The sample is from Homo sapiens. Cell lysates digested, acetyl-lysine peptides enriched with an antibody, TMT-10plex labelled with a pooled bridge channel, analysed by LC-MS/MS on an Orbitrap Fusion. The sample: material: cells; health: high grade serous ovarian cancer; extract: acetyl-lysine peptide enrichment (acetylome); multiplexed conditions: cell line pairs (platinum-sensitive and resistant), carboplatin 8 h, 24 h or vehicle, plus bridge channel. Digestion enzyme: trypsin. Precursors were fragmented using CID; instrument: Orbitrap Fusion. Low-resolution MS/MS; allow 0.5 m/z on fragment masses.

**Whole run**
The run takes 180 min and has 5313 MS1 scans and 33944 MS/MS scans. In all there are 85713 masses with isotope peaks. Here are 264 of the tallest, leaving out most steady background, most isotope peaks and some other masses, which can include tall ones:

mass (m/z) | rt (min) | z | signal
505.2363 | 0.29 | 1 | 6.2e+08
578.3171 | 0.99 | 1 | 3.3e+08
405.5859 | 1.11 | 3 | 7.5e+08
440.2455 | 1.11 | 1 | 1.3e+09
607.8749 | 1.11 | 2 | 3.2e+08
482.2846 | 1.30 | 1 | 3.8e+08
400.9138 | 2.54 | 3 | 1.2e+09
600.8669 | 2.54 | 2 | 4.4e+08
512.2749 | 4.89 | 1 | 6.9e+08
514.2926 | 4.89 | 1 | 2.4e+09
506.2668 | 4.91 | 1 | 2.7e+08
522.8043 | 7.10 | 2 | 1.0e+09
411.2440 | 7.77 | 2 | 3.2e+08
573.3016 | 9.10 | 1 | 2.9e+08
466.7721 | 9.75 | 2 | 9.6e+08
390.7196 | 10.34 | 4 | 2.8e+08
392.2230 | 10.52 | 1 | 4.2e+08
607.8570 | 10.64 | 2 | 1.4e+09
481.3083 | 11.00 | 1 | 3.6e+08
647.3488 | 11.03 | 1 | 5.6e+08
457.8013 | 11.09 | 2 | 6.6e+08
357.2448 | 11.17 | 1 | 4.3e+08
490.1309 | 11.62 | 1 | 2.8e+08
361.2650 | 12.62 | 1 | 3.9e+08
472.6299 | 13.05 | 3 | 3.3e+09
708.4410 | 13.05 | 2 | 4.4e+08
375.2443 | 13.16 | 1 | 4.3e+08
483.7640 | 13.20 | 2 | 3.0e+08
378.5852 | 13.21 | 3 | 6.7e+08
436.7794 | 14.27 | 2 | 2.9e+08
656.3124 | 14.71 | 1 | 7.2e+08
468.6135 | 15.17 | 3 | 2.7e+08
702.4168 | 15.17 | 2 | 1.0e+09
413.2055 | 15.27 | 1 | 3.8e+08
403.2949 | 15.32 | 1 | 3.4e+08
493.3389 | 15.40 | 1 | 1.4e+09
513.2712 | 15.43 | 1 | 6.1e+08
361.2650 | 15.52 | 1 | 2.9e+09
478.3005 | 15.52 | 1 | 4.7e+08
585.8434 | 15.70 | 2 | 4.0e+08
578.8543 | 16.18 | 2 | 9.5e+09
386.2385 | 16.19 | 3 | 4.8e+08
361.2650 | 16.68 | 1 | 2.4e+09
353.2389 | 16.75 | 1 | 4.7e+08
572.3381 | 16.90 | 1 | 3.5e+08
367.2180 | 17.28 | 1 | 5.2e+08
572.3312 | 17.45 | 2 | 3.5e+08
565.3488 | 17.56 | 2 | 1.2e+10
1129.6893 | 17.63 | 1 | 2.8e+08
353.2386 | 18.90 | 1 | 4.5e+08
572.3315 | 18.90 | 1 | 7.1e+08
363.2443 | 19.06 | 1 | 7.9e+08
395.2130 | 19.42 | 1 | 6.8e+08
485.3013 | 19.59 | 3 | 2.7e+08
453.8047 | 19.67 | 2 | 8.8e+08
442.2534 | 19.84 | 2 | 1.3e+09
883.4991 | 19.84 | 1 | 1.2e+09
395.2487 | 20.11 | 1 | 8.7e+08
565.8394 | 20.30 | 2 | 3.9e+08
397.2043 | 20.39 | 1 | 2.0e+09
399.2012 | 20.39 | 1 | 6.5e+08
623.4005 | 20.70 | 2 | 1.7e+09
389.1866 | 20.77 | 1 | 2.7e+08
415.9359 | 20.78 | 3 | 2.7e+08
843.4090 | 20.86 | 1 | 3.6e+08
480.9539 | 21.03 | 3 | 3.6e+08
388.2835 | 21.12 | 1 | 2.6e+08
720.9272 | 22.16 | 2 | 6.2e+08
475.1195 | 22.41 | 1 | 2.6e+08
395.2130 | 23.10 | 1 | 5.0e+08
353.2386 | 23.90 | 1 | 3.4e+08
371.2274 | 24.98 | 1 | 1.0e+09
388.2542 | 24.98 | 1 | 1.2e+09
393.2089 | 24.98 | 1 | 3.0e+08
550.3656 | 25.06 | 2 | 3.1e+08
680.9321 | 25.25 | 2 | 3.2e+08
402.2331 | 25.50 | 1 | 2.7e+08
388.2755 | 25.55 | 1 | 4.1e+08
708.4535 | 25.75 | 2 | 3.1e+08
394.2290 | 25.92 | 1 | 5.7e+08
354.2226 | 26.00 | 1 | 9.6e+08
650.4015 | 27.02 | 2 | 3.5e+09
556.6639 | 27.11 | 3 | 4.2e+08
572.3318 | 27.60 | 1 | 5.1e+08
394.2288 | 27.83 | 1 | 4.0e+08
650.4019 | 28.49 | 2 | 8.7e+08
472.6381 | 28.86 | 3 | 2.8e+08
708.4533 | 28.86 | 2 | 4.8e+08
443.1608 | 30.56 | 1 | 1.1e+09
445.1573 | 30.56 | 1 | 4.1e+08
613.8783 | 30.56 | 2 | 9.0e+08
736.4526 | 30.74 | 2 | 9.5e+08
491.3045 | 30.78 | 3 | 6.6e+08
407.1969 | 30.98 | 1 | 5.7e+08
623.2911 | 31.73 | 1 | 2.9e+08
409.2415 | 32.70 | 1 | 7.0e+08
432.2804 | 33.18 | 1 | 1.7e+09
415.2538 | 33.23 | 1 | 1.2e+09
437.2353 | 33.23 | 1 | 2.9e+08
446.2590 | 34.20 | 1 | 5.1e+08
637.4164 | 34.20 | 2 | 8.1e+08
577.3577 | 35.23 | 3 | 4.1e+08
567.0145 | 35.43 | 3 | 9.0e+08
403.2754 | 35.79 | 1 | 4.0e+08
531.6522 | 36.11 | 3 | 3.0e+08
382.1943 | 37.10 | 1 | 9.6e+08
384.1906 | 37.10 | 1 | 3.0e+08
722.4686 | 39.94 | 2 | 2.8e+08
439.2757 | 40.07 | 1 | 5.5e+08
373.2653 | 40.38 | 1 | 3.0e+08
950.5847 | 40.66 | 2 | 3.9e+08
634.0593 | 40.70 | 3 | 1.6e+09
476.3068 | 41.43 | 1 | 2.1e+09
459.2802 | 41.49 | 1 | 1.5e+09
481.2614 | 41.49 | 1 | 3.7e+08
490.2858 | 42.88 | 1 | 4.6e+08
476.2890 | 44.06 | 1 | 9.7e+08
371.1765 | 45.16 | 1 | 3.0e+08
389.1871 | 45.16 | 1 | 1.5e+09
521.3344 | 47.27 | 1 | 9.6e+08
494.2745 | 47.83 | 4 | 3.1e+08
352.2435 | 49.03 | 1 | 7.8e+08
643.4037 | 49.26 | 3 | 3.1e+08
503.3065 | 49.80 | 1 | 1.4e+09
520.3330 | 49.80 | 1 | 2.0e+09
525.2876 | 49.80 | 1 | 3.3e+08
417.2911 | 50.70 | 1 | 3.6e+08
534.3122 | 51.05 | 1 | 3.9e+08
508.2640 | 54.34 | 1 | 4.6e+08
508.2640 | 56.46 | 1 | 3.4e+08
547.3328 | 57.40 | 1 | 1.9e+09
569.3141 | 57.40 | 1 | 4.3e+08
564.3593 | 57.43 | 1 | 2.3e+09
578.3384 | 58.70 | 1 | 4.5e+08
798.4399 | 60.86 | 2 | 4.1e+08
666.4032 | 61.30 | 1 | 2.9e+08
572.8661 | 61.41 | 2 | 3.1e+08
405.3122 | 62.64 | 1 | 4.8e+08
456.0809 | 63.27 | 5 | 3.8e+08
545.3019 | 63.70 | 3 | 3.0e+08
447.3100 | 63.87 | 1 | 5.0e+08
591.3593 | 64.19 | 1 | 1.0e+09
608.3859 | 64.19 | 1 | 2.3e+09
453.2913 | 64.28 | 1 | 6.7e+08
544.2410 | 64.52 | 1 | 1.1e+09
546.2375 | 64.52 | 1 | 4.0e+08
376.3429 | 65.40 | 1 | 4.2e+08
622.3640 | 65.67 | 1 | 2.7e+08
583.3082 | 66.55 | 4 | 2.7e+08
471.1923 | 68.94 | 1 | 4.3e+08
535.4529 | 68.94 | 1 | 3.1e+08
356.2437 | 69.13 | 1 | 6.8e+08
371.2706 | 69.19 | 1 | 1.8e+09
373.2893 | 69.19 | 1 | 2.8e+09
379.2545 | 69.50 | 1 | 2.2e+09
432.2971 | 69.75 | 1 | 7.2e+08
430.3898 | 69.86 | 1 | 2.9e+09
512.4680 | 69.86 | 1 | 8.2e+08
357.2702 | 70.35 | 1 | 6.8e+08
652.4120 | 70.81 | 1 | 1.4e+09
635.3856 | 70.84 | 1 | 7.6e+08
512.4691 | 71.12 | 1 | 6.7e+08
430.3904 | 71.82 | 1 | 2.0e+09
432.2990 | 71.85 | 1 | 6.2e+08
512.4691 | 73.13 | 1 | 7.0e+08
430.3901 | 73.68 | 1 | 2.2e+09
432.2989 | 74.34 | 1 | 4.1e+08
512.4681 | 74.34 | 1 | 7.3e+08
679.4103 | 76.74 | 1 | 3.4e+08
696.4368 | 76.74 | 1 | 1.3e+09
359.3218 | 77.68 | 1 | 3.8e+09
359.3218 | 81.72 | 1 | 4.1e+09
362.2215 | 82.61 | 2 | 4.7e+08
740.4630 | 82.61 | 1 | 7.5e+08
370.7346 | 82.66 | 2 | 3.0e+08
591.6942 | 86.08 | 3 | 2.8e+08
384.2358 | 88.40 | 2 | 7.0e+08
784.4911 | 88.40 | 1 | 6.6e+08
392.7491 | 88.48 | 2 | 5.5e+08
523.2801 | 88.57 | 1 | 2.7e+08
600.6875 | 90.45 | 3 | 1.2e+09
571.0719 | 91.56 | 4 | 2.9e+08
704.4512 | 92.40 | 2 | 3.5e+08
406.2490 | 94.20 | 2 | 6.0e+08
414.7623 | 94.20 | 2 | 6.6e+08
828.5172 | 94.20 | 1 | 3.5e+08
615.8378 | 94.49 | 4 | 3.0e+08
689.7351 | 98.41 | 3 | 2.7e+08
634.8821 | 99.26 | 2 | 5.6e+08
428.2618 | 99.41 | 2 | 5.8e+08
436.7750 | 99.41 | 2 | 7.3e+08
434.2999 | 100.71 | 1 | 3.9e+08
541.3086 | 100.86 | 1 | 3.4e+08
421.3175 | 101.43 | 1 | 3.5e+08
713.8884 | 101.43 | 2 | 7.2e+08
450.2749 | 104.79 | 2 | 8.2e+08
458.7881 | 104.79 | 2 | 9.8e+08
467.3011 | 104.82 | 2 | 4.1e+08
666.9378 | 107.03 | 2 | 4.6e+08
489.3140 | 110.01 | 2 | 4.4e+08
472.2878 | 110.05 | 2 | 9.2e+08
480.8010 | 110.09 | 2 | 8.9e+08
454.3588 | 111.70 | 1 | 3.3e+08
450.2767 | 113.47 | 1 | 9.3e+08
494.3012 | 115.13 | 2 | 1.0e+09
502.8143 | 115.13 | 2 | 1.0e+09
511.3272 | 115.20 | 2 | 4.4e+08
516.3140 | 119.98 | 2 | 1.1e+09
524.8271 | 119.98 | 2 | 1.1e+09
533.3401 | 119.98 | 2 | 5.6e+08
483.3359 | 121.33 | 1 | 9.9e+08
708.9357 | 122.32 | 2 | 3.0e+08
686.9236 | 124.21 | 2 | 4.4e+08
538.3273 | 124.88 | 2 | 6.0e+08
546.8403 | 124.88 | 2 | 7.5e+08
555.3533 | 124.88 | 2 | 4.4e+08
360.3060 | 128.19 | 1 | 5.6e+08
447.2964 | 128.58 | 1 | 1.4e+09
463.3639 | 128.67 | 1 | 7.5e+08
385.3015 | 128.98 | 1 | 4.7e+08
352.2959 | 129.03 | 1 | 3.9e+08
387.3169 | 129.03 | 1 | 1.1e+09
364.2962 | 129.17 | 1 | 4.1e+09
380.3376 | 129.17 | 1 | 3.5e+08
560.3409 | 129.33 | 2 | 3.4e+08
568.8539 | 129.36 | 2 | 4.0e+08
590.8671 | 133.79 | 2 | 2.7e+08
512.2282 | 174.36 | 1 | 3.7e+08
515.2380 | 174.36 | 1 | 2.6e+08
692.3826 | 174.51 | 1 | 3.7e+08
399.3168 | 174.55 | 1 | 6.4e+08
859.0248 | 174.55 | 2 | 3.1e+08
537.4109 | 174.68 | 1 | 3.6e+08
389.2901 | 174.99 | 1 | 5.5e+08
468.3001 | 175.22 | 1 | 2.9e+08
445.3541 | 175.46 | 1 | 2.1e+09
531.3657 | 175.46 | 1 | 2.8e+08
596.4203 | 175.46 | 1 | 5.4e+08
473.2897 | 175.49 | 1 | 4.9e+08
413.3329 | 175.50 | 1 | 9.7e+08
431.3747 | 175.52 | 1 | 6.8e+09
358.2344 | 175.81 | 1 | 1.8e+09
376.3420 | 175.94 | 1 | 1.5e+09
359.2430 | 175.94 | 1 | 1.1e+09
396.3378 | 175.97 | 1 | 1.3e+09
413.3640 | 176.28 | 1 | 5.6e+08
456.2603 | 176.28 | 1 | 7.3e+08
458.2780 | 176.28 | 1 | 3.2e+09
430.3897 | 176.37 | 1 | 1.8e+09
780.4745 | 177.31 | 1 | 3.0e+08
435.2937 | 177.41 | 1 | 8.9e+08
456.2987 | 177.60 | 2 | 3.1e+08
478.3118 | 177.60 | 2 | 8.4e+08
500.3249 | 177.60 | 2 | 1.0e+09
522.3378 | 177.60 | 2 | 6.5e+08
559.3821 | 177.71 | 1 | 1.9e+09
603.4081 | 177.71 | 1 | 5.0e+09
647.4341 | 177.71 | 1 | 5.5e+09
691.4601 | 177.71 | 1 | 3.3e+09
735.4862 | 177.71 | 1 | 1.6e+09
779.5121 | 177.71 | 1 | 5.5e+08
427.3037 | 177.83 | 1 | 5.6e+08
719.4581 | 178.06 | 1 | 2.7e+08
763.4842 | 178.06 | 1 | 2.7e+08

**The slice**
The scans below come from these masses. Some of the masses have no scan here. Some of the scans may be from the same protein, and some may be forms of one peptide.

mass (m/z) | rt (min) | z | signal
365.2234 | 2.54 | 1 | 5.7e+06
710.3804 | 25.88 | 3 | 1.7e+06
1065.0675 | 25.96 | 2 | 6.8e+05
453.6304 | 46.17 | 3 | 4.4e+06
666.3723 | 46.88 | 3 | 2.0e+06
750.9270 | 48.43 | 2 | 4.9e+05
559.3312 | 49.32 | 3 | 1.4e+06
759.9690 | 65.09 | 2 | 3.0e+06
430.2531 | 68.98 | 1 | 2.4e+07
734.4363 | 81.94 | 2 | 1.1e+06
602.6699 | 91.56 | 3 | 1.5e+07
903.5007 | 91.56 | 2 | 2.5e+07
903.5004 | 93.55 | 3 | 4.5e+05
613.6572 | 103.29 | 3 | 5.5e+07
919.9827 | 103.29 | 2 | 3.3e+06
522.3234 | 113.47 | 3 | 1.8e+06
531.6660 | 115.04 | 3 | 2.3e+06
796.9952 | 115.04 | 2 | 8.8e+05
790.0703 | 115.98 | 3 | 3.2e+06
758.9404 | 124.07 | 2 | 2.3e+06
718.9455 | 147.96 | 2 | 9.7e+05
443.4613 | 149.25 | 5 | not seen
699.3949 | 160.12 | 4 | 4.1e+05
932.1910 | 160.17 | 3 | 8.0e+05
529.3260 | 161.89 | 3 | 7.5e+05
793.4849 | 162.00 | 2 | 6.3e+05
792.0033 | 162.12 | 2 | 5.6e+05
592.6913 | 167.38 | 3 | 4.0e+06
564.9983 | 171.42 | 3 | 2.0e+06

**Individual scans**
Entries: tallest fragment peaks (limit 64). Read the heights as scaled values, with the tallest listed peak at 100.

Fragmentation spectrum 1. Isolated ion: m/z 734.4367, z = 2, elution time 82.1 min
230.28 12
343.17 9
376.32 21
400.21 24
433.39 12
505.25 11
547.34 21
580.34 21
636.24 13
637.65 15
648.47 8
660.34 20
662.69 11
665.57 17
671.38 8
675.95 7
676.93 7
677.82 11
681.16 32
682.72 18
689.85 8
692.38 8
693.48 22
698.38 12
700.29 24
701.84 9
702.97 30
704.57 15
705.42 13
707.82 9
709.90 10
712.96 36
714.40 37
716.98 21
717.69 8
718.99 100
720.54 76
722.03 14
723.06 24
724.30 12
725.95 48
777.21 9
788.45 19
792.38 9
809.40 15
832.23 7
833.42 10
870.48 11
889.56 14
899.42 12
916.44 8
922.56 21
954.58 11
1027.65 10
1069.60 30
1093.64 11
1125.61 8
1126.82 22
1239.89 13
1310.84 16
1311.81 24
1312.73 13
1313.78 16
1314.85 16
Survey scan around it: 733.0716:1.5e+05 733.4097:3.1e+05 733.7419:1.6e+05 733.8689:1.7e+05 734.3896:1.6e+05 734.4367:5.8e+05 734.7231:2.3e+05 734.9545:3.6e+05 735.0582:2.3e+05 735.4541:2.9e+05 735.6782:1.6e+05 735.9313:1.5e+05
Peak assignments:
m/z 376.32: y1
m/z 505.25: y2
m/z 636.24: y3
m/z 1125.61: y7
m/z 343.17: b1
m/z 832.23: b5
m/z 788.45: y4-18
Proposed peptide: (tmt)-ITAFK(ac)MEK(tmt), 90%
Source protein: Exosome complex component RRP45 (EXOSC9, Q06265)

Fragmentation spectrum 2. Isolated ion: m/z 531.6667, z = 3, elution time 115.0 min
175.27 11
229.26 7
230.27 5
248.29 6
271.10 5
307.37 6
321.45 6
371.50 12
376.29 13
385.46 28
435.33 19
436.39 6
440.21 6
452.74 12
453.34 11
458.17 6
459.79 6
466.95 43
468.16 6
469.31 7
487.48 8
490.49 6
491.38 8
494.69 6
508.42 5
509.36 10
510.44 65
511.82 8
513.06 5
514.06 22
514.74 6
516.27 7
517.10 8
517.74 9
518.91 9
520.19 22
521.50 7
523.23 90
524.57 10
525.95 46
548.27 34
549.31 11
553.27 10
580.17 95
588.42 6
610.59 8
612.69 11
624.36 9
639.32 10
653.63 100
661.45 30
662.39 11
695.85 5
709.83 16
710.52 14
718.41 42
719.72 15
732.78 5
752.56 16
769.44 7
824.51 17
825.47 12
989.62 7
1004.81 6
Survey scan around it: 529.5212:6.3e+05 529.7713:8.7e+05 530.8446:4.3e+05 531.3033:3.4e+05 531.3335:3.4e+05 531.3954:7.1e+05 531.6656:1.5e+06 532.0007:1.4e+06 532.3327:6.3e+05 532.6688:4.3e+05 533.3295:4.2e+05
Peak assignments:
m/z 175.27: y1
m/z 435.33: y3
m/z 548.27: y4
m/z 661.45: y5
m/z 824.51: y6
m/z 229.26: b2^2
m/z 321.45: b4^2
m/z 769.44: b5
m/z 385.46: b5^2
m/z 466.95: b6^2
m/z 523.23: b7^2
m/z 580.17: b8^2
m/z 653.63: b9^2
m/z 709.83: b10^2
m/z 271.10: y2-17
m/z 440.21: b2-17
m/z 553.27: b3-17
m/z 624.36: b4-17
m/z 376.29: b5-18^2
m/z 525.95: precursor-18^3
m/z 436.39: y3+i
m/z 549.31: y4+i
m/z 662.39: y5+i
m/z 825.47: y6+i
Proposed peptide: (tmt)-RALAQYLLFLR, 99%
Source protein: Peroxisomal membrane protein 2 (PXMP2, Q9NR77)

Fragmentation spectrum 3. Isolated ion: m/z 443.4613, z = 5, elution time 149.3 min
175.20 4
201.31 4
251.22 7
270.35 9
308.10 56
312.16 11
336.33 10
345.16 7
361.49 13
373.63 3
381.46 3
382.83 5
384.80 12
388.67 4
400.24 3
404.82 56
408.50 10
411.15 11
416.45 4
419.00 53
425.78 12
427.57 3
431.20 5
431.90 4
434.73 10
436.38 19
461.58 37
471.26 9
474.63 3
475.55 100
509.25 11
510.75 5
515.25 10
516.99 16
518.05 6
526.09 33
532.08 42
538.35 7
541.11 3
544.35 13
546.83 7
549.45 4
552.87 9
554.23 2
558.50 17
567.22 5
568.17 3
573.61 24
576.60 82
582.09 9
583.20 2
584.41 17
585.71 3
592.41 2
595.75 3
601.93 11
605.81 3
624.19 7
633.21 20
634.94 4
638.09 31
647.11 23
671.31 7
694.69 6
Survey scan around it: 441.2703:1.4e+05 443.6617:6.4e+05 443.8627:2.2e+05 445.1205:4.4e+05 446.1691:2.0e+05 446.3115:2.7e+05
Peak assignments:
m/z 175.20: y1
m/z 312.16: y2
m/z 411.15: y3
m/z 558.50: y4
m/z 671.31: y5
m/z 336.33: y5^2
m/z 404.82: y6^2
m/z 461.58: y7^2
m/z 526.09: y8^2
m/z 576.60: y9^2
m/z 384.80: y9^3
m/z 633.21: y10^2
m/z 400.24: b2
m/z 471.26: b3
m/z 584.41: b4
m/z 361.49: b5^2
m/z 419.00: b6^2
m/z 475.55: b7^2
m/z 532.08: b8^2
m/z 647.11: b10^2
m/z 515.25: b12^3
m/z 552.87: b13^3
m/z 601.93: b14^3
m/z 573.61: b9-18^2
m/z 638.09: b10-18^2
Proposed peptide: (tmt)-GLALHDILTEIHLFVHR, 99%
Source protein: Replication factor C subunit 5 (RFC5, P40937)

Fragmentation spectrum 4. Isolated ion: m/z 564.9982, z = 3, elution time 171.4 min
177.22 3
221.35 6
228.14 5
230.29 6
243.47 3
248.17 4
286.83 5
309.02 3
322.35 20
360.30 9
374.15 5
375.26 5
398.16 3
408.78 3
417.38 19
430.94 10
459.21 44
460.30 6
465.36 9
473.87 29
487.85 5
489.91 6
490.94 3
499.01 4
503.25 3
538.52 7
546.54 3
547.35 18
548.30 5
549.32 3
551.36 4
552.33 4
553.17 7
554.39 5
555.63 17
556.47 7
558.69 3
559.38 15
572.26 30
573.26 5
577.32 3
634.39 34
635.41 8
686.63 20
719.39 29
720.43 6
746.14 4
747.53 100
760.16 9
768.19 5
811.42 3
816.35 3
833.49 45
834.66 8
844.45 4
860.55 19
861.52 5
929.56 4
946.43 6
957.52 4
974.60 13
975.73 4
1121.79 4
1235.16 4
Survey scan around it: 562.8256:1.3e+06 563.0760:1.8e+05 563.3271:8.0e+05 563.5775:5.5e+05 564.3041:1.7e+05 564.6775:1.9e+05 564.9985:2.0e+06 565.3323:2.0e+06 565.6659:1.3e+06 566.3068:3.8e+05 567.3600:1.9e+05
Peak assignments:
m/z 322.35: y2
m/z 459.21: y3
m/z 572.26: y4
m/z 719.39: y5
m/z 360.30: y5^2
m/z 833.49: y6
m/z 417.38: y6^2
m/z 473.87: y7^2
m/z 577.32: b3
m/z 634.39: b4
m/z 747.53: b5
m/z 860.55: b6
m/z 430.94: b6^2
m/z 974.60: b7
m/z 487.85: b7^2
m/z 1121.79: b8
m/z 686.63: b10^2
m/z 760.16: b11^2
m/z 929.56: y7-17
m/z 957.52: b7-17
m/z 460.30: y3+i
m/z 573.26: y4+i
m/z 635.41: b4+i
m/z 720.43: y5+i
m/z 834.66: y6+i
m/z 861.52: b6+i
m/z 975.73: b7+i
Proposed peptide: (tmt)-FLSGIINFIHFR, 99%
Source protein: Kinetochore protein Nuf2 (NUF2, Q9BZD4)

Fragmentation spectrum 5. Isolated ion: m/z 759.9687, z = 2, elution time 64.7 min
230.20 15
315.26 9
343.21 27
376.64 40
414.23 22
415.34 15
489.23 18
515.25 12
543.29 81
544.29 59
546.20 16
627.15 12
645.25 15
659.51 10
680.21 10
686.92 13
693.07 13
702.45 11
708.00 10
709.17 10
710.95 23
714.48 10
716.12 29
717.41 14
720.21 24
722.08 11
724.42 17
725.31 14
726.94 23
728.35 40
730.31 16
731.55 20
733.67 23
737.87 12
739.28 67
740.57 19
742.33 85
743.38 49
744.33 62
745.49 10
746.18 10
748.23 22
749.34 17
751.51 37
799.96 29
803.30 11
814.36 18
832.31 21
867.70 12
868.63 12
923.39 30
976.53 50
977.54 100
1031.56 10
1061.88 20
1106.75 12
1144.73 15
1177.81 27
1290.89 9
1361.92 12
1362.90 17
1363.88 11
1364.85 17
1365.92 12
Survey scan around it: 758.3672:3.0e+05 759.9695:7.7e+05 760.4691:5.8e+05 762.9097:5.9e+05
Peak assignments:
m/z 489.23: y2
m/z 659.51: y3
m/z 976.53: y6
m/z 343.21: b1
m/z 414.23: b2
m/z 543.29: b3
m/z 803.30: b5
m/z 315.26: a1
m/z 515.25: a3
Proposed peptide: (tmt)-LAEPYGK(ac)IK(tmt), 99%
Source protein: Matrin-3 (MATR3, P43243)

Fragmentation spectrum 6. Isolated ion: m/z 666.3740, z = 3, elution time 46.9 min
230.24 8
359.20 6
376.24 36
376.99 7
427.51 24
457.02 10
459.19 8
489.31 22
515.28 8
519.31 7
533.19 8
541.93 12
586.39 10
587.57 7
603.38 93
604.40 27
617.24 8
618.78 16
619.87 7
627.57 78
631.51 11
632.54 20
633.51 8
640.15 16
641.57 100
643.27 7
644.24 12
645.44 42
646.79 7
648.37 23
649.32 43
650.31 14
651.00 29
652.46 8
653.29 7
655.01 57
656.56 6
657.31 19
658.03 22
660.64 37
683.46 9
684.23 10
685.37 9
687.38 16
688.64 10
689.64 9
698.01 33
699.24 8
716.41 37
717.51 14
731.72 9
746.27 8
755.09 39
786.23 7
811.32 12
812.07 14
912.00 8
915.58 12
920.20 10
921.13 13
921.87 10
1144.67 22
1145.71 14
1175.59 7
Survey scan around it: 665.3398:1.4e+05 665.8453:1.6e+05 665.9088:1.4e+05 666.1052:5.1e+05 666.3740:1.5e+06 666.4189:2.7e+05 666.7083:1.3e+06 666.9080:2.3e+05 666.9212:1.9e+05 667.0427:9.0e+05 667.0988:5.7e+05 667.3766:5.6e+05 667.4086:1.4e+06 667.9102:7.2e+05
Peak assignments:
m/z 376.24: y1
m/z 489.31: y2
m/z 603.38: y3
m/z 716.41: y4
m/z 541.93: y7^2
m/z 915.58: b6
m/z 1144.67: b8
m/z 641.57: b9^2
m/z 698.01: b10^2
m/z 755.09: b11^2
m/z 586.39: y3-17
m/z 515.28: b3 or b7^2
m/z 657.31: y9^2 or a4
m/z 660.64: precursor-18^3
m/z 604.40: y3+i
m/z 717.51: y4+i
m/z 1145.71: b8+i
Proposed peptide: (tmt)-EGVK(ac)TENDHINLK(tmt), 99%
Source protein: Small ubiquitin-related modifier 3 (SUMO3, P55854)

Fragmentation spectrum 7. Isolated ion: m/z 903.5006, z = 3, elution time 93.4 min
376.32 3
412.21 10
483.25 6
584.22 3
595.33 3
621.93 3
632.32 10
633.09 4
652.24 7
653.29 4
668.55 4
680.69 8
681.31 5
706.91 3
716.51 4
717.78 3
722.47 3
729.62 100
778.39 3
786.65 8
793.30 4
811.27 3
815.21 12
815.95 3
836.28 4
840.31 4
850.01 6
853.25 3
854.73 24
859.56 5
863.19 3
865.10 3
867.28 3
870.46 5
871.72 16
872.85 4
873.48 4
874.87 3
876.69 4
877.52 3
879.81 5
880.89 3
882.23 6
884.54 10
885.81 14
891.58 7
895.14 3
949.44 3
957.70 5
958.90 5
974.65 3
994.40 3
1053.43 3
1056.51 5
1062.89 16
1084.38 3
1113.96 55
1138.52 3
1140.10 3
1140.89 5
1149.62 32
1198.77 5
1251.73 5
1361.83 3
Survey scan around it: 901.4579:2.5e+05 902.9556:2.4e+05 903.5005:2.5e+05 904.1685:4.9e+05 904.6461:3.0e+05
Peak assignments:
m/z 376.32: y1
m/z 632.32: y9^2
m/z 729.62: y11^2
m/z 786.65: y12^2
m/z 815.21: y13^2
m/z 871.72: y14^2
m/z 1113.96: y20^2
m/z 1149.62: y21^2
m/z 1198.77: y22^2
m/z 412.21: b4
m/z 483.25: b5
m/z 722.47: b8
m/z 793.30: b9
m/z 1251.73: b14
m/z 680.69: y10^2 or y18-18^3
Proposed peptide: (ac)-AAQVAPAAASSLGNPPPPPPSELK(ac)K(tmt), 99%
Source protein: AT-rich interactive domain-containing protein 1A (ARID1A, O14497)

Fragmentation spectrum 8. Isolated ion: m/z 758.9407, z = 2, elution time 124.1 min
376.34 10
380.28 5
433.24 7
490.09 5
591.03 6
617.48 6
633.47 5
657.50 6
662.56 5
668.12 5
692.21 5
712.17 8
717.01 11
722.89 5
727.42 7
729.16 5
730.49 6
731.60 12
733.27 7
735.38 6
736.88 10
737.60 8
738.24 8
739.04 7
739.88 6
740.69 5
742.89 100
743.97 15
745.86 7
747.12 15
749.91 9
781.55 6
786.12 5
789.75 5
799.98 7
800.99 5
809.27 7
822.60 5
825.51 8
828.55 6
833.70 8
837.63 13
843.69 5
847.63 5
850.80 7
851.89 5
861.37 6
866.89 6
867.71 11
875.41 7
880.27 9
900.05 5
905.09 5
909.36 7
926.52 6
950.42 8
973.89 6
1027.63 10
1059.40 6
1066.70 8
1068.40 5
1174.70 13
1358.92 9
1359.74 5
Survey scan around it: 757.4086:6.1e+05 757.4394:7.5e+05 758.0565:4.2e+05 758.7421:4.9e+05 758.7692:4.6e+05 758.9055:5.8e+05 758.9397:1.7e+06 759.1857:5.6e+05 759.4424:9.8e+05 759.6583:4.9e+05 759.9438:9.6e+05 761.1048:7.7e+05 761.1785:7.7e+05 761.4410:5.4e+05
Peak assignments:
m/z 926.52: y7
m/z 1027.63: y8
m/z 1174.70: y9
m/z 662.56: b4
m/z 825.51: b5
m/z 1066.70: b7
m/z 433.24: y3-18
m/z 749.91: precursor-18^2
Proposed peptide: (tmt)-LFTAYLQLYR, 90%
Source protein: DNA-directed RNA polymerase I subunit RPA1 (POLR1A, O95602)

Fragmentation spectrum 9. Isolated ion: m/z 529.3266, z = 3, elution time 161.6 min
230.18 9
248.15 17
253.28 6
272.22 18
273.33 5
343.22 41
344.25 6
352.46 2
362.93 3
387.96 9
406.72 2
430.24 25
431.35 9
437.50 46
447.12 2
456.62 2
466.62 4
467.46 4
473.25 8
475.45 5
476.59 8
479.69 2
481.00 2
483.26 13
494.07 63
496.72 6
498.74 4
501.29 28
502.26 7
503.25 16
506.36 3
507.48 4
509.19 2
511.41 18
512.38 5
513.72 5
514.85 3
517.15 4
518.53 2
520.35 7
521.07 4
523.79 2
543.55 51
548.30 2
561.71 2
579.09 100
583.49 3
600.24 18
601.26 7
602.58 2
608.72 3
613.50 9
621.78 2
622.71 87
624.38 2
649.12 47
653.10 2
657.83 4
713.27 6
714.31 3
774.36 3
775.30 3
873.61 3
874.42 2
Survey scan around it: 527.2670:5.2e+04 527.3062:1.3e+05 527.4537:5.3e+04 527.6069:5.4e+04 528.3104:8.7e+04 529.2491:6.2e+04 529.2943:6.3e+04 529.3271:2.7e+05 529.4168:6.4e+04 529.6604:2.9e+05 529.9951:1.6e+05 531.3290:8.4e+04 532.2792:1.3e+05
Peak assignments:
m/z 272.22: y2
m/z 343.22: y3
m/z 430.24: y4
m/z 501.29: y5
m/z 600.24: y6
m/z 406.72: y8^2
m/z 387.96: b6^2
m/z 873.61: b7
m/z 437.50: b7^2
m/z 494.07: b8^2
m/z 543.55: b9^2
m/z 579.09: b10^2
m/z 622.71: b11^2
m/z 483.26: y5-18
m/z 613.50: b11-18^2
m/z 649.12: b12-18^2
m/z 431.35: y4+i
m/z 502.26: y5+i
m/z 601.26: y6+i
m/z 874.42: b7+i
Proposed peptide: (tmt)-AAAFLAVLVASAPR, 99%
Source protein: Beta-1,3-galactosyltransferase 6 (B3GALT6, Q96L58)

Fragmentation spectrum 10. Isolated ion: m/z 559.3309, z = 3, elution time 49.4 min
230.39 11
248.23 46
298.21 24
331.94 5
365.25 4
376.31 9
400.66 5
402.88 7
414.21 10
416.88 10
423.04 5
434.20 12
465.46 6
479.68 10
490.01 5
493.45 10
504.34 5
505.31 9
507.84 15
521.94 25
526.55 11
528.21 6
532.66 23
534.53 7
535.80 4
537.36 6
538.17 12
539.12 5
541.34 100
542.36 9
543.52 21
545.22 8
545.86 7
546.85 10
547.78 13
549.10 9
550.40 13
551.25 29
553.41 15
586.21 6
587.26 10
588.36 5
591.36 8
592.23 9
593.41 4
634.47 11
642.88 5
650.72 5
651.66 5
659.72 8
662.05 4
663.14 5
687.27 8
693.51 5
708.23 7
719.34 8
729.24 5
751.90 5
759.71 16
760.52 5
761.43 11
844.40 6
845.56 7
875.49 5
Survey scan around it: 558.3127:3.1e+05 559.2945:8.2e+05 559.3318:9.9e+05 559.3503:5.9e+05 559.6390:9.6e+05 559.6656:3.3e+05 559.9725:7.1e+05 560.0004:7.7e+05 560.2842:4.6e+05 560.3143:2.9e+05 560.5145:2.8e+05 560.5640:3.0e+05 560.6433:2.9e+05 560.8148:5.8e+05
Peak assignments:
m/z 376.31: y1
m/z 505.31: y2
m/z 844.40: y5
m/z 507.84: y6^2
m/z 416.88: b4^2
m/z 465.46: b5^2
m/z 521.94: b6^2
m/z 634.47: y3 or a3
m/z 553.41: precursor-18^3
Proposed peptide: (tmt)-RFEK(ac)PLEEK(tmt), 98%
Source protein: SERPINE1 mRNA-binding protein 1 (SERBP1, Q8NC51)

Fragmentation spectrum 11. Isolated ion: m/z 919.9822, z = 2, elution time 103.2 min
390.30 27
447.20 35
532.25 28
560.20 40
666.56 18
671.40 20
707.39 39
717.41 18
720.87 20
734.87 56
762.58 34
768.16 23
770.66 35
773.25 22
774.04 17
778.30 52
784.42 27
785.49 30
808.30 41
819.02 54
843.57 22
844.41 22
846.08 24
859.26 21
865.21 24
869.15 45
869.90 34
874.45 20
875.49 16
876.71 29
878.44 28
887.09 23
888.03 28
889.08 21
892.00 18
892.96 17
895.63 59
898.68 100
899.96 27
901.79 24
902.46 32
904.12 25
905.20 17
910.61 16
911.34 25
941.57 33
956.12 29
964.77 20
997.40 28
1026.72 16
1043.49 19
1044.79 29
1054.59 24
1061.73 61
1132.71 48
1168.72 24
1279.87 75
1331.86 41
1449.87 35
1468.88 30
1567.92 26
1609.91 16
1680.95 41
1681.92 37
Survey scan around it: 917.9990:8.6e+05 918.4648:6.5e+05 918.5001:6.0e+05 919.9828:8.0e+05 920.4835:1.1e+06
Peak assignments:
m/z 671.40: y5
m/z 785.49: y6
m/z 898.68: y7
m/z 1061.73: y8
m/z 1132.71: y9
m/z 1279.87: y10
m/z 1449.87: y12
m/z 390.30: b1
m/z 447.20: b2
m/z 560.20: b3
m/z 707.39: b4
m/z 778.30: b5
m/z 941.57: b6
m/z 1054.59: b7
m/z 1168.72: b8
m/z 1331.86: b9
m/z 1468.88: b10
m/z 734.87: b10^2
m/z 1567.92: b11
m/z 532.25: a3
m/z 911.34: precursor-18^2
Proposed peptide: (tmt)-C(cam)GIFAYLNYHVPR, 99%
Source protein: Glutamine--fructose-6-phosphate aminotransferase [isomerizing] 1 (GFPT1, Q06210)

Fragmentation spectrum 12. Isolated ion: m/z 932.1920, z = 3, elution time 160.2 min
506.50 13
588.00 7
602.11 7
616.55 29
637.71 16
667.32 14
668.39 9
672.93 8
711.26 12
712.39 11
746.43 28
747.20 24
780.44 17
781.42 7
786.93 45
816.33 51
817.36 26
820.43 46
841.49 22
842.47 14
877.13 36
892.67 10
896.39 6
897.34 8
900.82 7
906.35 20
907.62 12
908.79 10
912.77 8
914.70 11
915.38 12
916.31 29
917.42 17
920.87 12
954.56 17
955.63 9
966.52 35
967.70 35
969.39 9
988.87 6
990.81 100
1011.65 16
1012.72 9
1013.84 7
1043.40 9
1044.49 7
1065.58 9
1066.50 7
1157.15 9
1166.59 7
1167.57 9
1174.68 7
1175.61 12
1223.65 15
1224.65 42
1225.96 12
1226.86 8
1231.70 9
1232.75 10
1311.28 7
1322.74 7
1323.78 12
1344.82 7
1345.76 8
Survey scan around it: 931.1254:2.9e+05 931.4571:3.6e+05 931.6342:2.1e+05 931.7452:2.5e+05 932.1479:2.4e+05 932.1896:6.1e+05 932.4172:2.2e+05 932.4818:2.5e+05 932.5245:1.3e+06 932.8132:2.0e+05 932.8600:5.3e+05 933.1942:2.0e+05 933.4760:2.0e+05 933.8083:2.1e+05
Peak assignments:
m/z 667.32: y6
m/z 780.44: y7
m/z 966.52: y8
m/z 1065.58: y9
m/z 1166.59: y10
m/z 1223.65: y11
m/z 1322.74: y12
m/z 892.67: y16^2
m/z 920.87: y17^2
m/z 841.49: b6
m/z 954.56: b7
m/z 1011.65: b8
m/z 1174.68: b9
m/z 1231.70: b10
m/z 1344.82: b11
m/z 672.93: b11^2
m/z 786.93: b13^2
m/z 1157.15: b20^2
m/z 1225.96: b21^2
m/z 781.42: y7+i
m/z 842.47: b6+i
m/z 955.63: b7+i
m/z 1012.72: b8+i
m/z 1066.50: y9+i
Proposed peptide: (tmt)-LGQALELGYGLQVGTVWINAHGLR, 99%
Source protein: Aldehyde dehydrogenase family 16 member A1 (ALDH16A1, Q8IZ83)

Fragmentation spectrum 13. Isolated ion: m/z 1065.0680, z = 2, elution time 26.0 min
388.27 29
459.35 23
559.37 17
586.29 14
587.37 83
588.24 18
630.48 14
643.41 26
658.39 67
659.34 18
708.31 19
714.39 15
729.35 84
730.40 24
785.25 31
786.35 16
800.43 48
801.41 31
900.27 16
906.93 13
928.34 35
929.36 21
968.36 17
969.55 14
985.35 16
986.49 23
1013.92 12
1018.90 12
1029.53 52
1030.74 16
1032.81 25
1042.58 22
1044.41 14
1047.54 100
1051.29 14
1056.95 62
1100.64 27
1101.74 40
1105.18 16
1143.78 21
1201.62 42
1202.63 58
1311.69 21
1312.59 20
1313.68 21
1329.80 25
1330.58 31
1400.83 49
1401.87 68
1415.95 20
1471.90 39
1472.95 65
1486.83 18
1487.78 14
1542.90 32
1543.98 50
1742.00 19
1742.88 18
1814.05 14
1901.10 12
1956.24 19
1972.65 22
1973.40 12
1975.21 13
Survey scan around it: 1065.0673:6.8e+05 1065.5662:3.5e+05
Peak assignments:
m/z 586.29: y4
m/z 643.41: y5
m/z 714.39: y6
m/z 785.25: y7
m/z 986.49: y9
m/z 1100.64: y10
m/z 1201.62: y11
m/z 1329.80: y12
m/z 1400.83: y13
m/z 1471.90: y14
m/z 1542.90: y15
m/z 1742.00: y17
m/z 906.93: y18^2
m/z 388.27: b2
m/z 459.35: b3
m/z 587.37: b4
m/z 658.39: b5
m/z 729.35: b6
m/z 800.43: b7
m/z 928.34: b8
m/z 1029.53: b9
m/z 1143.78: b10
m/z 1415.95: b13
m/z 1486.83: b14
m/z 1543.98: b15
m/z 1311.69: y12-18
m/z 559.37: a4
m/z 630.48: a5
m/z 1056.95: precursor-17^2
m/z 588.24: b4+i
m/z 659.34: b5+i
m/z 730.40: b6+i
m/z 786.35: y7+i
m/z 801.41: b7+i
m/z 929.36: b8+i
m/z 1312.59: y12-18+i
m/z 1487.78: b14+i
m/z 1742.88: y17+i
Proposed peptide: (tmt)-SAAQAAAQTNSNAAGK(ac)QLR, 99%
Source protein: SERPINE1 mRNA-binding protein 1 (SERBP1, Q8NC51)

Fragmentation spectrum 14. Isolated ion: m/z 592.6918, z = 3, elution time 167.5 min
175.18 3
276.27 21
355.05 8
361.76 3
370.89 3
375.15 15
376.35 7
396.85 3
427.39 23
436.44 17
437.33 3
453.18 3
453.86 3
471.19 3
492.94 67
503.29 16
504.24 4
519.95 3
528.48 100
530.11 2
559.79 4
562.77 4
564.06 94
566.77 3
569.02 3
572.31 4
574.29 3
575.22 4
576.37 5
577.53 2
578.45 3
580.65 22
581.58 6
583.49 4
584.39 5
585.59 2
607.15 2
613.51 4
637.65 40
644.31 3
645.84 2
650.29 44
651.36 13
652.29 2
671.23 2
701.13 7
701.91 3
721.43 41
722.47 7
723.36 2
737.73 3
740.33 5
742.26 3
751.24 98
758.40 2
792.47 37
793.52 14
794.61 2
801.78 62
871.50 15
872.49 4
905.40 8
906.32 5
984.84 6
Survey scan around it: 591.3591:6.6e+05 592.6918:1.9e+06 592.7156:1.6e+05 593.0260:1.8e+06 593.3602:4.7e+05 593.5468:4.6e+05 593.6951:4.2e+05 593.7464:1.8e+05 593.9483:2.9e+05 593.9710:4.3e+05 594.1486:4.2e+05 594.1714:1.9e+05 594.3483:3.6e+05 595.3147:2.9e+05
Peak assignments:
m/z 175.18: y1
m/z 276.27: y2
m/z 375.15: y3
m/z 503.29: y4
m/z 650.29: y5
m/z 721.43: y6
m/z 792.47: y7
m/z 396.85: y7^2
m/z 905.40: y8
m/z 471.19: b2
m/z 584.39: b3
m/z 758.40: b5
m/z 871.50: b6
m/z 436.44: b6^2
m/z 492.94: b7^2
m/z 528.48: b8^2
m/z 564.06: b9^2
m/z 637.65: b10^2
m/z 751.24: b12^2
m/z 801.78: b13^2
m/z 504.24: y4+i
m/z 651.36: y5+i
m/z 722.47: y6+i
m/z 793.52: y7+i
m/z 872.49: b6+i
m/z 906.32: y8+i
Proposed peptide: (tmt)-IQLSSLIAAFQVTR, 99%
Source protein: Replication factor C subunit 5 (RFC5, P40937)

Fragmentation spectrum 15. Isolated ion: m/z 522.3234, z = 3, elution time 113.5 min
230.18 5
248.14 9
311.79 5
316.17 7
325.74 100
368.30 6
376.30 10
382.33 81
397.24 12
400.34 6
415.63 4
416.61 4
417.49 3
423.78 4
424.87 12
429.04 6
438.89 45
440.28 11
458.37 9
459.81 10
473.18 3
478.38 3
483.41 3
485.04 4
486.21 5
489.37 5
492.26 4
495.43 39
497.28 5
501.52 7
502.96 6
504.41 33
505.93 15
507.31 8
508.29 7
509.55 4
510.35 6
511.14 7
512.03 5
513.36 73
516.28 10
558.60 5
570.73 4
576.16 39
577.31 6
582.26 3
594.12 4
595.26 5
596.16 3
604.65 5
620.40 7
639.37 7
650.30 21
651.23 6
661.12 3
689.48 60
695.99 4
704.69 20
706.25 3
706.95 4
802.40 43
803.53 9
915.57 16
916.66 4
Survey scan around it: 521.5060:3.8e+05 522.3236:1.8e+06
Peak assignments:
m/z 576.16: y4
m/z 689.48: y5
m/z 802.40: y6
m/z 915.57: y7
m/z 458.37: y7^2
m/z 400.34: b2
m/z 513.36: b3
m/z 650.30: b4
m/z 325.74: b4^2
m/z 382.33: b5^2
m/z 438.89: b6^2
m/z 495.43: b7^2
m/z 639.37: b9^2
m/z 695.99: b10^2
m/z 516.28: precursor-18^3
m/z 577.31: y4+i
m/z 651.23: b4+i
m/z 803.53: y6+i
m/z 916.66: y7+i
Proposed peptide: (tmt)-AVIHLLLC(cam)QLR, 99%
Source protein: DNA-directed RNA polymerase I subunit RPA1 (POLR1A, O95602)

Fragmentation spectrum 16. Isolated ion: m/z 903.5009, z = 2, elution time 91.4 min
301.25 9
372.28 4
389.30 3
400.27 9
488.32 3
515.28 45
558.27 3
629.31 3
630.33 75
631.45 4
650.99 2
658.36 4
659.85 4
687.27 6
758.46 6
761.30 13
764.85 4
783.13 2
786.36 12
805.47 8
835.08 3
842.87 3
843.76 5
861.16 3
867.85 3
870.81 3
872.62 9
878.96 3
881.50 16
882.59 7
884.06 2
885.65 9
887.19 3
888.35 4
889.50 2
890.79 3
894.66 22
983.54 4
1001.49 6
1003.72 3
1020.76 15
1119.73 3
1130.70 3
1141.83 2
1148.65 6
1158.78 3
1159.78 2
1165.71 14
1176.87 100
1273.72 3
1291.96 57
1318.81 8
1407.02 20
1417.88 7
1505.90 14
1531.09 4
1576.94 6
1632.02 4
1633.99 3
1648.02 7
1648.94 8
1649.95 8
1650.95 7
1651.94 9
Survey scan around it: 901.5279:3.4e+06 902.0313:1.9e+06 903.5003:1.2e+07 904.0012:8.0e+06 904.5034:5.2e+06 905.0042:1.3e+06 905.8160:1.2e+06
Peak assignments:
m/z 389.30: y3
m/z 488.32: y4
m/z 658.36: y5
m/z 805.47: y6
m/z 1020.76: y8
m/z 1119.73: y9
m/z 1176.87: y10
m/z 1291.96: y11
m/z 1407.02: y12
m/z 1505.90: y13
m/z 301.25: b1
m/z 400.27: b2
m/z 515.28: b3
m/z 630.33: b4
m/z 687.27: b5
m/z 786.36: b6
m/z 1001.49: b8
m/z 1148.65: b9
m/z 1318.81: b10
m/z 1417.88: b11
m/z 1531.09: b12
m/z 1632.02: b13
m/z 1003.72: y8-17
m/z 1158.78: y10-18
m/z 1273.72: y11-18
m/z 983.54: b8-18
m/z 1130.70: b9-18
m/z 758.46: a6
m/z 872.62: a7
m/z 894.66: precursor-18^2
m/z 631.45: b4+i
Proposed peptide: (tmt)-AVDDGVNTFK(ac)VLTR, 99%
Source protein: T-complex protein 1 subunit theta (CCT8, P50990)

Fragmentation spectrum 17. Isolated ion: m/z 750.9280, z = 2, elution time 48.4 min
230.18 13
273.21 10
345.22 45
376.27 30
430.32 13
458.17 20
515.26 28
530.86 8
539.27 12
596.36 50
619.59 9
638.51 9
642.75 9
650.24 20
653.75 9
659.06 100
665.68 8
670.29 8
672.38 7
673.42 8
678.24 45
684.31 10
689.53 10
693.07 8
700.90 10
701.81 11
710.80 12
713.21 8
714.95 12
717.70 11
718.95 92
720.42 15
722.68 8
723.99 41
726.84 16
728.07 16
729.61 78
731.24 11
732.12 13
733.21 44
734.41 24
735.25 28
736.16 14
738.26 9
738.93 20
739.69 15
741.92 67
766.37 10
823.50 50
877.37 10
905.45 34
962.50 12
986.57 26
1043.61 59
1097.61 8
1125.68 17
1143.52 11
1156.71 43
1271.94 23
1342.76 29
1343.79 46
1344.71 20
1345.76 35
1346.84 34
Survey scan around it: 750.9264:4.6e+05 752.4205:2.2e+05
Peak assignments:
m/z 376.27: y1
m/z 539.27: y2
m/z 596.36: y3
m/z 766.37: y4
m/z 823.50: y5
m/z 986.57: y6
m/z 1043.61: y7
m/z 1156.71: y8
m/z 345.22: b1
m/z 458.17: b2
m/z 515.26: b3
m/z 678.24: b4
m/z 735.25: b5
m/z 905.45: b6
m/z 962.50: b7
m/z 1125.68: b8
m/z 430.32: a2
m/z 1097.61: a8
m/z 741.92: precursor-18^2
m/z 736.16: b5+i
Proposed peptide: (tmt)-DLGYGK(ac)GYK(tmt), 99%
Source protein: ATPase WRNIP1 (WRNIP1, Q96S55)

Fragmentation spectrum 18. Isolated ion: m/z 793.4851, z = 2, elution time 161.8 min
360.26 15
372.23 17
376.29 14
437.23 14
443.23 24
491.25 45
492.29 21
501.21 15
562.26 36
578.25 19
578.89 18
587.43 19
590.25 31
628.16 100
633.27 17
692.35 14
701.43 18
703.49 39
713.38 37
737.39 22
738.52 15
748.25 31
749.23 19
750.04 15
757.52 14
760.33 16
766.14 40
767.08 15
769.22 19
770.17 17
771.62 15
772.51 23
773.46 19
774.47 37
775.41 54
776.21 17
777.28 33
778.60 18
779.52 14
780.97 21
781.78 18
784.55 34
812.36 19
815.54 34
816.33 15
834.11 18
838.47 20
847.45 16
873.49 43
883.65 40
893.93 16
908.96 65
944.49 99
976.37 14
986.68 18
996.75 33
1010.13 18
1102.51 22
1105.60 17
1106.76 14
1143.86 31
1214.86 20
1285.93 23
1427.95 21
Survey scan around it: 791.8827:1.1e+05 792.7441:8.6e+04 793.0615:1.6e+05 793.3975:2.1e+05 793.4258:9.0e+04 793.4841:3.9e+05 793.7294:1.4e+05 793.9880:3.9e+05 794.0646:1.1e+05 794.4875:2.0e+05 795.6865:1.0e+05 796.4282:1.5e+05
Peak assignments:
m/z 501.21: y5
m/z 713.38: y7
m/z 812.36: y8
m/z 883.65: y9
m/z 996.75: y10
m/z 1143.86: y11
m/z 1214.86: y12
m/z 1285.93: y13
m/z 372.23: b2
m/z 443.23: b3
m/z 590.25: b4
m/z 703.49: b5
m/z 774.47: b6
m/z 873.49: b7
m/z 986.68: b8
m/z 784.55: precursor-18^2
Proposed peptide: (tmt)-AAAFLAVLVASAPR, 99%
Source protein: Beta-1,3-galactosyltransferase 6 (B3GALT6, Q96L58)

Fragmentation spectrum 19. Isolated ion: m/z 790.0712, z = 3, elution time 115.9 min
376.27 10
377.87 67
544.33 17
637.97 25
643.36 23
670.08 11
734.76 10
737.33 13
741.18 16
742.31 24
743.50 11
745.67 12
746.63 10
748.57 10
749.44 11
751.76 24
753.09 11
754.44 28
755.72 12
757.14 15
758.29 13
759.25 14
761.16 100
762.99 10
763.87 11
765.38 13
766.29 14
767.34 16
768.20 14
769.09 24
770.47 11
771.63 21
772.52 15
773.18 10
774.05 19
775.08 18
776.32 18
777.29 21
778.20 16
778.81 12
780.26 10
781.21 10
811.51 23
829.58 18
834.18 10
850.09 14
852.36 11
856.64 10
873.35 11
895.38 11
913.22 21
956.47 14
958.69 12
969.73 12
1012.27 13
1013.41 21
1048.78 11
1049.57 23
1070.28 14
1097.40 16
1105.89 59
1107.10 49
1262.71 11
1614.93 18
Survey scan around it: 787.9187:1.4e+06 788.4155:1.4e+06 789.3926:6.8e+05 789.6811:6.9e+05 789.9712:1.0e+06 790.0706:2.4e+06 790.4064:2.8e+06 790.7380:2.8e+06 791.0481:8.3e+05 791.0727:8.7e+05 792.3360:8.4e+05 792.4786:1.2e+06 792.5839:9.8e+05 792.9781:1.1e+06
Peak assignments:
m/z 754.44: y5
m/z 377.87: y5^2
m/z 770.47: y11^2
m/z 913.22: y14^2
m/z 969.73: y15^2
m/z 1013.41: y16^2
m/z 544.33: b3
m/z 643.36: b4
m/z 742.31: b5
m/z 829.58: b6
m/z 1614.93: b12
m/z 737.33: y5-17
m/z 852.36: y6-17
m/z 811.51: b6-18
m/z 743.50: b5+i
Proposed peptide: (tmt)-NSLVVSFLSYC(cam)DYYRPR, 99%
Source protein: DNA (cytosine-5)-methyltransferase 1 (DNMT1, P26358)

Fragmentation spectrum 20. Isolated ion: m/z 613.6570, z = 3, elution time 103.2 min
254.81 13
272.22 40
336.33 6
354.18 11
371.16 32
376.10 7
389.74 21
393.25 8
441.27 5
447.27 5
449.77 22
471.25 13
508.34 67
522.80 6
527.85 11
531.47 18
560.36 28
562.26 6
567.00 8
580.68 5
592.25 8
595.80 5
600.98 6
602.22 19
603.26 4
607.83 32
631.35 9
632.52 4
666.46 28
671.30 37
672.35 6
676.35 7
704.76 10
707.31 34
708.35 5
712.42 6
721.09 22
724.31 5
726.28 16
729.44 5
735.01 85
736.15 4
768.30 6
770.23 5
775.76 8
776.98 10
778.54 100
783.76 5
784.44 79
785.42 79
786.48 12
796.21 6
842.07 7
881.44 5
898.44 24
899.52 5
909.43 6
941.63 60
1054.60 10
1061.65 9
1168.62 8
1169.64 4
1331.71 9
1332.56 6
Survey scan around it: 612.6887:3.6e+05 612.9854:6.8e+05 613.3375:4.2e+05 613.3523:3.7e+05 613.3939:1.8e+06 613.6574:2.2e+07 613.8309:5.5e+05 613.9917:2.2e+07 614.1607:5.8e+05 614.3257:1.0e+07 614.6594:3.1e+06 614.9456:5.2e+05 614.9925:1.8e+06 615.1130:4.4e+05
Same neutral mass as scan 11, in a different charge state and at about the same time. The peaks in common include scan 11's b7, b8, b9, b10^2, y5, y6, y7 and y8.
Peak assignments:
m/z 272.22: y2
m/z 371.16: y3
m/z 508.34: y4
m/z 254.81: y4^2
m/z 671.30: y5
m/z 336.33: y5^2
m/z 785.42: y6
m/z 393.25: y6^2
m/z 898.44: y7
m/z 449.77: y7^2
m/z 1061.65: y8
m/z 531.47: y8^2
m/z 567.00: y9^2
m/z 447.27: b2
m/z 560.36: b3
m/z 707.31: b4
m/z 778.54: b5
m/z 389.74: b5^2
m/z 941.63: b6
m/z 471.25: b6^2
m/z 1054.60: b7
m/z 527.85: b7^2
m/z 1168.62: b8
m/z 1331.71: b9
m/z 666.46: b9^2
m/z 735.01: b10^2
m/z 784.44: b11^2
m/z 881.44: y7-17
m/z 354.18: y3-17 or b4^2
m/z 726.28: b10-18^2 or b10-17^2
m/z 607.83: precursor-18^3
m/z 672.35: y5+i
m/z 708.35: b4+i
m/z 786.48: y6+i
m/z 899.52: y7+i
m/z 1169.64: b8+i
m/z 1332.56: b9+i
Proposed peptide: (tmt)-C(cam)GIFAYLNYHVPR, 99%
Source protein: Glutamine--fructose-6-phosphate aminotransferase [isomerizing] 1 (GFPT1, Q06210)

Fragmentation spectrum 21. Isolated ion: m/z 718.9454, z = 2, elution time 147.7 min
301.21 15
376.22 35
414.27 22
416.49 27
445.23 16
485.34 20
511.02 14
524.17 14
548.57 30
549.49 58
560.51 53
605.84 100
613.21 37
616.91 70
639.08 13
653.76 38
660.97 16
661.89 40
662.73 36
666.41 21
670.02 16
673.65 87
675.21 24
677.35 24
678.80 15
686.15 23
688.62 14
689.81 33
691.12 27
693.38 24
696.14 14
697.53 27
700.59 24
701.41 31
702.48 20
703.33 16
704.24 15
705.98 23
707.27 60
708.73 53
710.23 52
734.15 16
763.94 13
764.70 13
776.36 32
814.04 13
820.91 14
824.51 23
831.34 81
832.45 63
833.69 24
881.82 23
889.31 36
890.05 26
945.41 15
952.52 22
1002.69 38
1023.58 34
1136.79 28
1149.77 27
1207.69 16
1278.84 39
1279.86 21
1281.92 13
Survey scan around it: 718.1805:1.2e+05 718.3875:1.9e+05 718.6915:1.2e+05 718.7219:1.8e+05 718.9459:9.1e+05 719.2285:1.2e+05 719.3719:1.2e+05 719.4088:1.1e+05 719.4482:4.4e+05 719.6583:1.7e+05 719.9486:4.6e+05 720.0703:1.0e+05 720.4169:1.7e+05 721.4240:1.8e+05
Compared with scan 2, the neutral mass is about 156.10 Da lighter. Recurring here: that scan's y4 and y6. Moved by the same mass: scan 2's b5 to 613.21 (b4 here).
Peak assignments:
m/z 548.57: y4
m/z 824.51: y6
m/z 952.52: y7
m/z 1023.58: y8
m/z 1136.79: y9
m/z 301.21: b1
m/z 414.27: b2
m/z 485.34: b3
m/z 613.21: b4
m/z 776.36: b5
m/z 1002.69: b7
m/z 1149.77: b8
m/z 710.23: precursor-18^2
Proposed peptide: (tmt)-ALAQYLLFLR, 99%
Source protein: Peroxisomal membrane protein 2 (PXMP2, Q9NR77)

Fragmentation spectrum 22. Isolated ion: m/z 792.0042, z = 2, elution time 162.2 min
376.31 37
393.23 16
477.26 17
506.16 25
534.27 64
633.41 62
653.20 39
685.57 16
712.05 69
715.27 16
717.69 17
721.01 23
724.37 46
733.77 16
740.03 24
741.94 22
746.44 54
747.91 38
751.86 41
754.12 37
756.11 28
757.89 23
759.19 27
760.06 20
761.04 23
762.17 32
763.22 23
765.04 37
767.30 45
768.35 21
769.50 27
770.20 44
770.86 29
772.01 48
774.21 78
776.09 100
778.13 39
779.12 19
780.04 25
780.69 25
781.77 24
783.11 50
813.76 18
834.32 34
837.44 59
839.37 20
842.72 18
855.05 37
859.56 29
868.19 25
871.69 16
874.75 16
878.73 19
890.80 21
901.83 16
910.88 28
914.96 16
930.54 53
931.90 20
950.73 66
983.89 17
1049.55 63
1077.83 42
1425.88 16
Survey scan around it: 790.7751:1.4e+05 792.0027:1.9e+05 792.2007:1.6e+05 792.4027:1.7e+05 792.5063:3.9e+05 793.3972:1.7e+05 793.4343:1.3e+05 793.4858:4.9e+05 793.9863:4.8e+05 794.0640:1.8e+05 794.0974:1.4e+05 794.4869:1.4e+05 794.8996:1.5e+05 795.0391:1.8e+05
Peak assignments:
m/z 376.31: y1
m/z 477.26: y2
m/z 534.27: y3
m/z 633.41: y4
m/z 746.44: y5
m/z 859.56: y6
m/z 930.54: y7
m/z 1077.83: y8
m/z 393.23: b1
m/z 506.16: b2
m/z 653.20: b3
m/z 724.37: b4
m/z 837.44: b5
m/z 1049.55: b7
m/z 783.11: precursor-18^2
Proposed peptide: (tmt)-YLFALLVGTK(tmt), 99%
Source protein: Ubiquitin carboxyl-terminal hydrolase 25 (USP25, Q9UHP3)

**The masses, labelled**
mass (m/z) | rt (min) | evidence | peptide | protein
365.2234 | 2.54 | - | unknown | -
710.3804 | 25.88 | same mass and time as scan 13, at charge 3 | (tmt)-SAAQAAAQTNSNAAGK(ac)QLR | SERBP1
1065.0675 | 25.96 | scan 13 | (tmt)-SAAQAAAQTNSNAAGK(ac)QLR | SERBP1
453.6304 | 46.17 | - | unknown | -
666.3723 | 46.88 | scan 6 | (tmt)-EGVK(ac)TENDHINLK(tmt) | SUMO3
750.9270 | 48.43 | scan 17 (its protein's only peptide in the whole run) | (tmt)-DLGYGK(ac)GYK(tmt) | WRNIP1 (rests on one peptide)
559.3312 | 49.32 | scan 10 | (tmt)-RFEK(ac)PLEEK(tmt) | SERBP1
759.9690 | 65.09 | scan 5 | (tmt)-LAEPYGK(ac)IK(tmt) | MATR3
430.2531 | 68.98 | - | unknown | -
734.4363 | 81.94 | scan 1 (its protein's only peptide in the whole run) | (tmt)-ITAFK(ac)MEK(tmt) | EXOSC9 (rests on one peptide)
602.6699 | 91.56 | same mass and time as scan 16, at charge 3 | (tmt)-AVDDGVNTFK(ac)VLTR | CCT8
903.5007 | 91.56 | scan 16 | (tmt)-AVDDGVNTFK(ac)VLTR | CCT8
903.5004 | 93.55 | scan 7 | (ac)-AAQVAPAAASSLGNPPPPPPSELK(ac)K(tmt) | ARID1A
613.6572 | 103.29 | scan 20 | (tmt)-C(cam)GIFAYLNYHVPR | GFPT1
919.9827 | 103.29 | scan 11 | (tmt)-C(cam)GIFAYLNYHVPR | GFPT1
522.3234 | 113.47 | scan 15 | (tmt)-AVIHLLLC(cam)QLR | POLR1A
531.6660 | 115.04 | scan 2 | (tmt)-RALAQYLLFLR | PXMP2
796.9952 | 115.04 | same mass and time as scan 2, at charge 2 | (tmt)-RALAQYLLFLR | PXMP2
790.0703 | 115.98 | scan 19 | (tmt)-NSLVVSFLSYC(cam)DYYRPR | DNMT1
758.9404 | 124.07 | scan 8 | (tmt)-LFTAYLQLYR | POLR1A
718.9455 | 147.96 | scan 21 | (tmt)-ALAQYLLFLR | PXMP2
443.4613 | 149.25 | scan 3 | (tmt)-GLALHDILTEIHLFVHR | RFC5
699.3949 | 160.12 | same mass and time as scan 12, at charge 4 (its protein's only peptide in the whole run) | (tmt)-LGQALELGYGLQVGTVWINAHGLR | ALDH16A1 (rests on one peptide)
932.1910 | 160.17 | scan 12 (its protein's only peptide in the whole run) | (tmt)-LGQALELGYGLQVGTVWINAHGLR | ALDH16A1 (rests on one peptide)
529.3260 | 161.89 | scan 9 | (tmt)-AAAFLAVLVASAPR | B3GALT6
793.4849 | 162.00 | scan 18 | (tmt)-AAAFLAVLVASAPR | B3GALT6
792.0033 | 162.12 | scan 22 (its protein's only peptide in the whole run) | (tmt)-YLFALLVGTK(tmt) | USP25 (rests on one peptide)
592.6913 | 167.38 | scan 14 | (tmt)-IQLSSLIAAFQVTR | RFC5
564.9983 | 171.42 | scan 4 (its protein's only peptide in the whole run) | (tmt)-FLSGIINFIHFR | NUF2 (rests on one peptide)

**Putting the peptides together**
- Scans 2 and 21: 2 peptides of Peroxisomal membrane protein 2 (PXMP2, Q9NR77). These scans cover residues 20-30 of its 195 residues.
- Scans 3 and 14: 2 peptides of Replication factor C subunit 5 (RFC5, P40937). These scans cover residues 274-290 and 320-333 of its 340 residues.
- Scans 8 and 15: 2 peptides of DNA-directed RNA polymerase I subunit RPA1 (POLR1A, O95602). These scans cover residues 115-125 and 784-793 of its 1720 residues.
- Scans 10 and 13: 2 peptides of SERPINE1 mRNA-binding protein 1 (SERBP1, Q8NC51). These scans cover residues 53-71 and 137-145 of its 408 residues.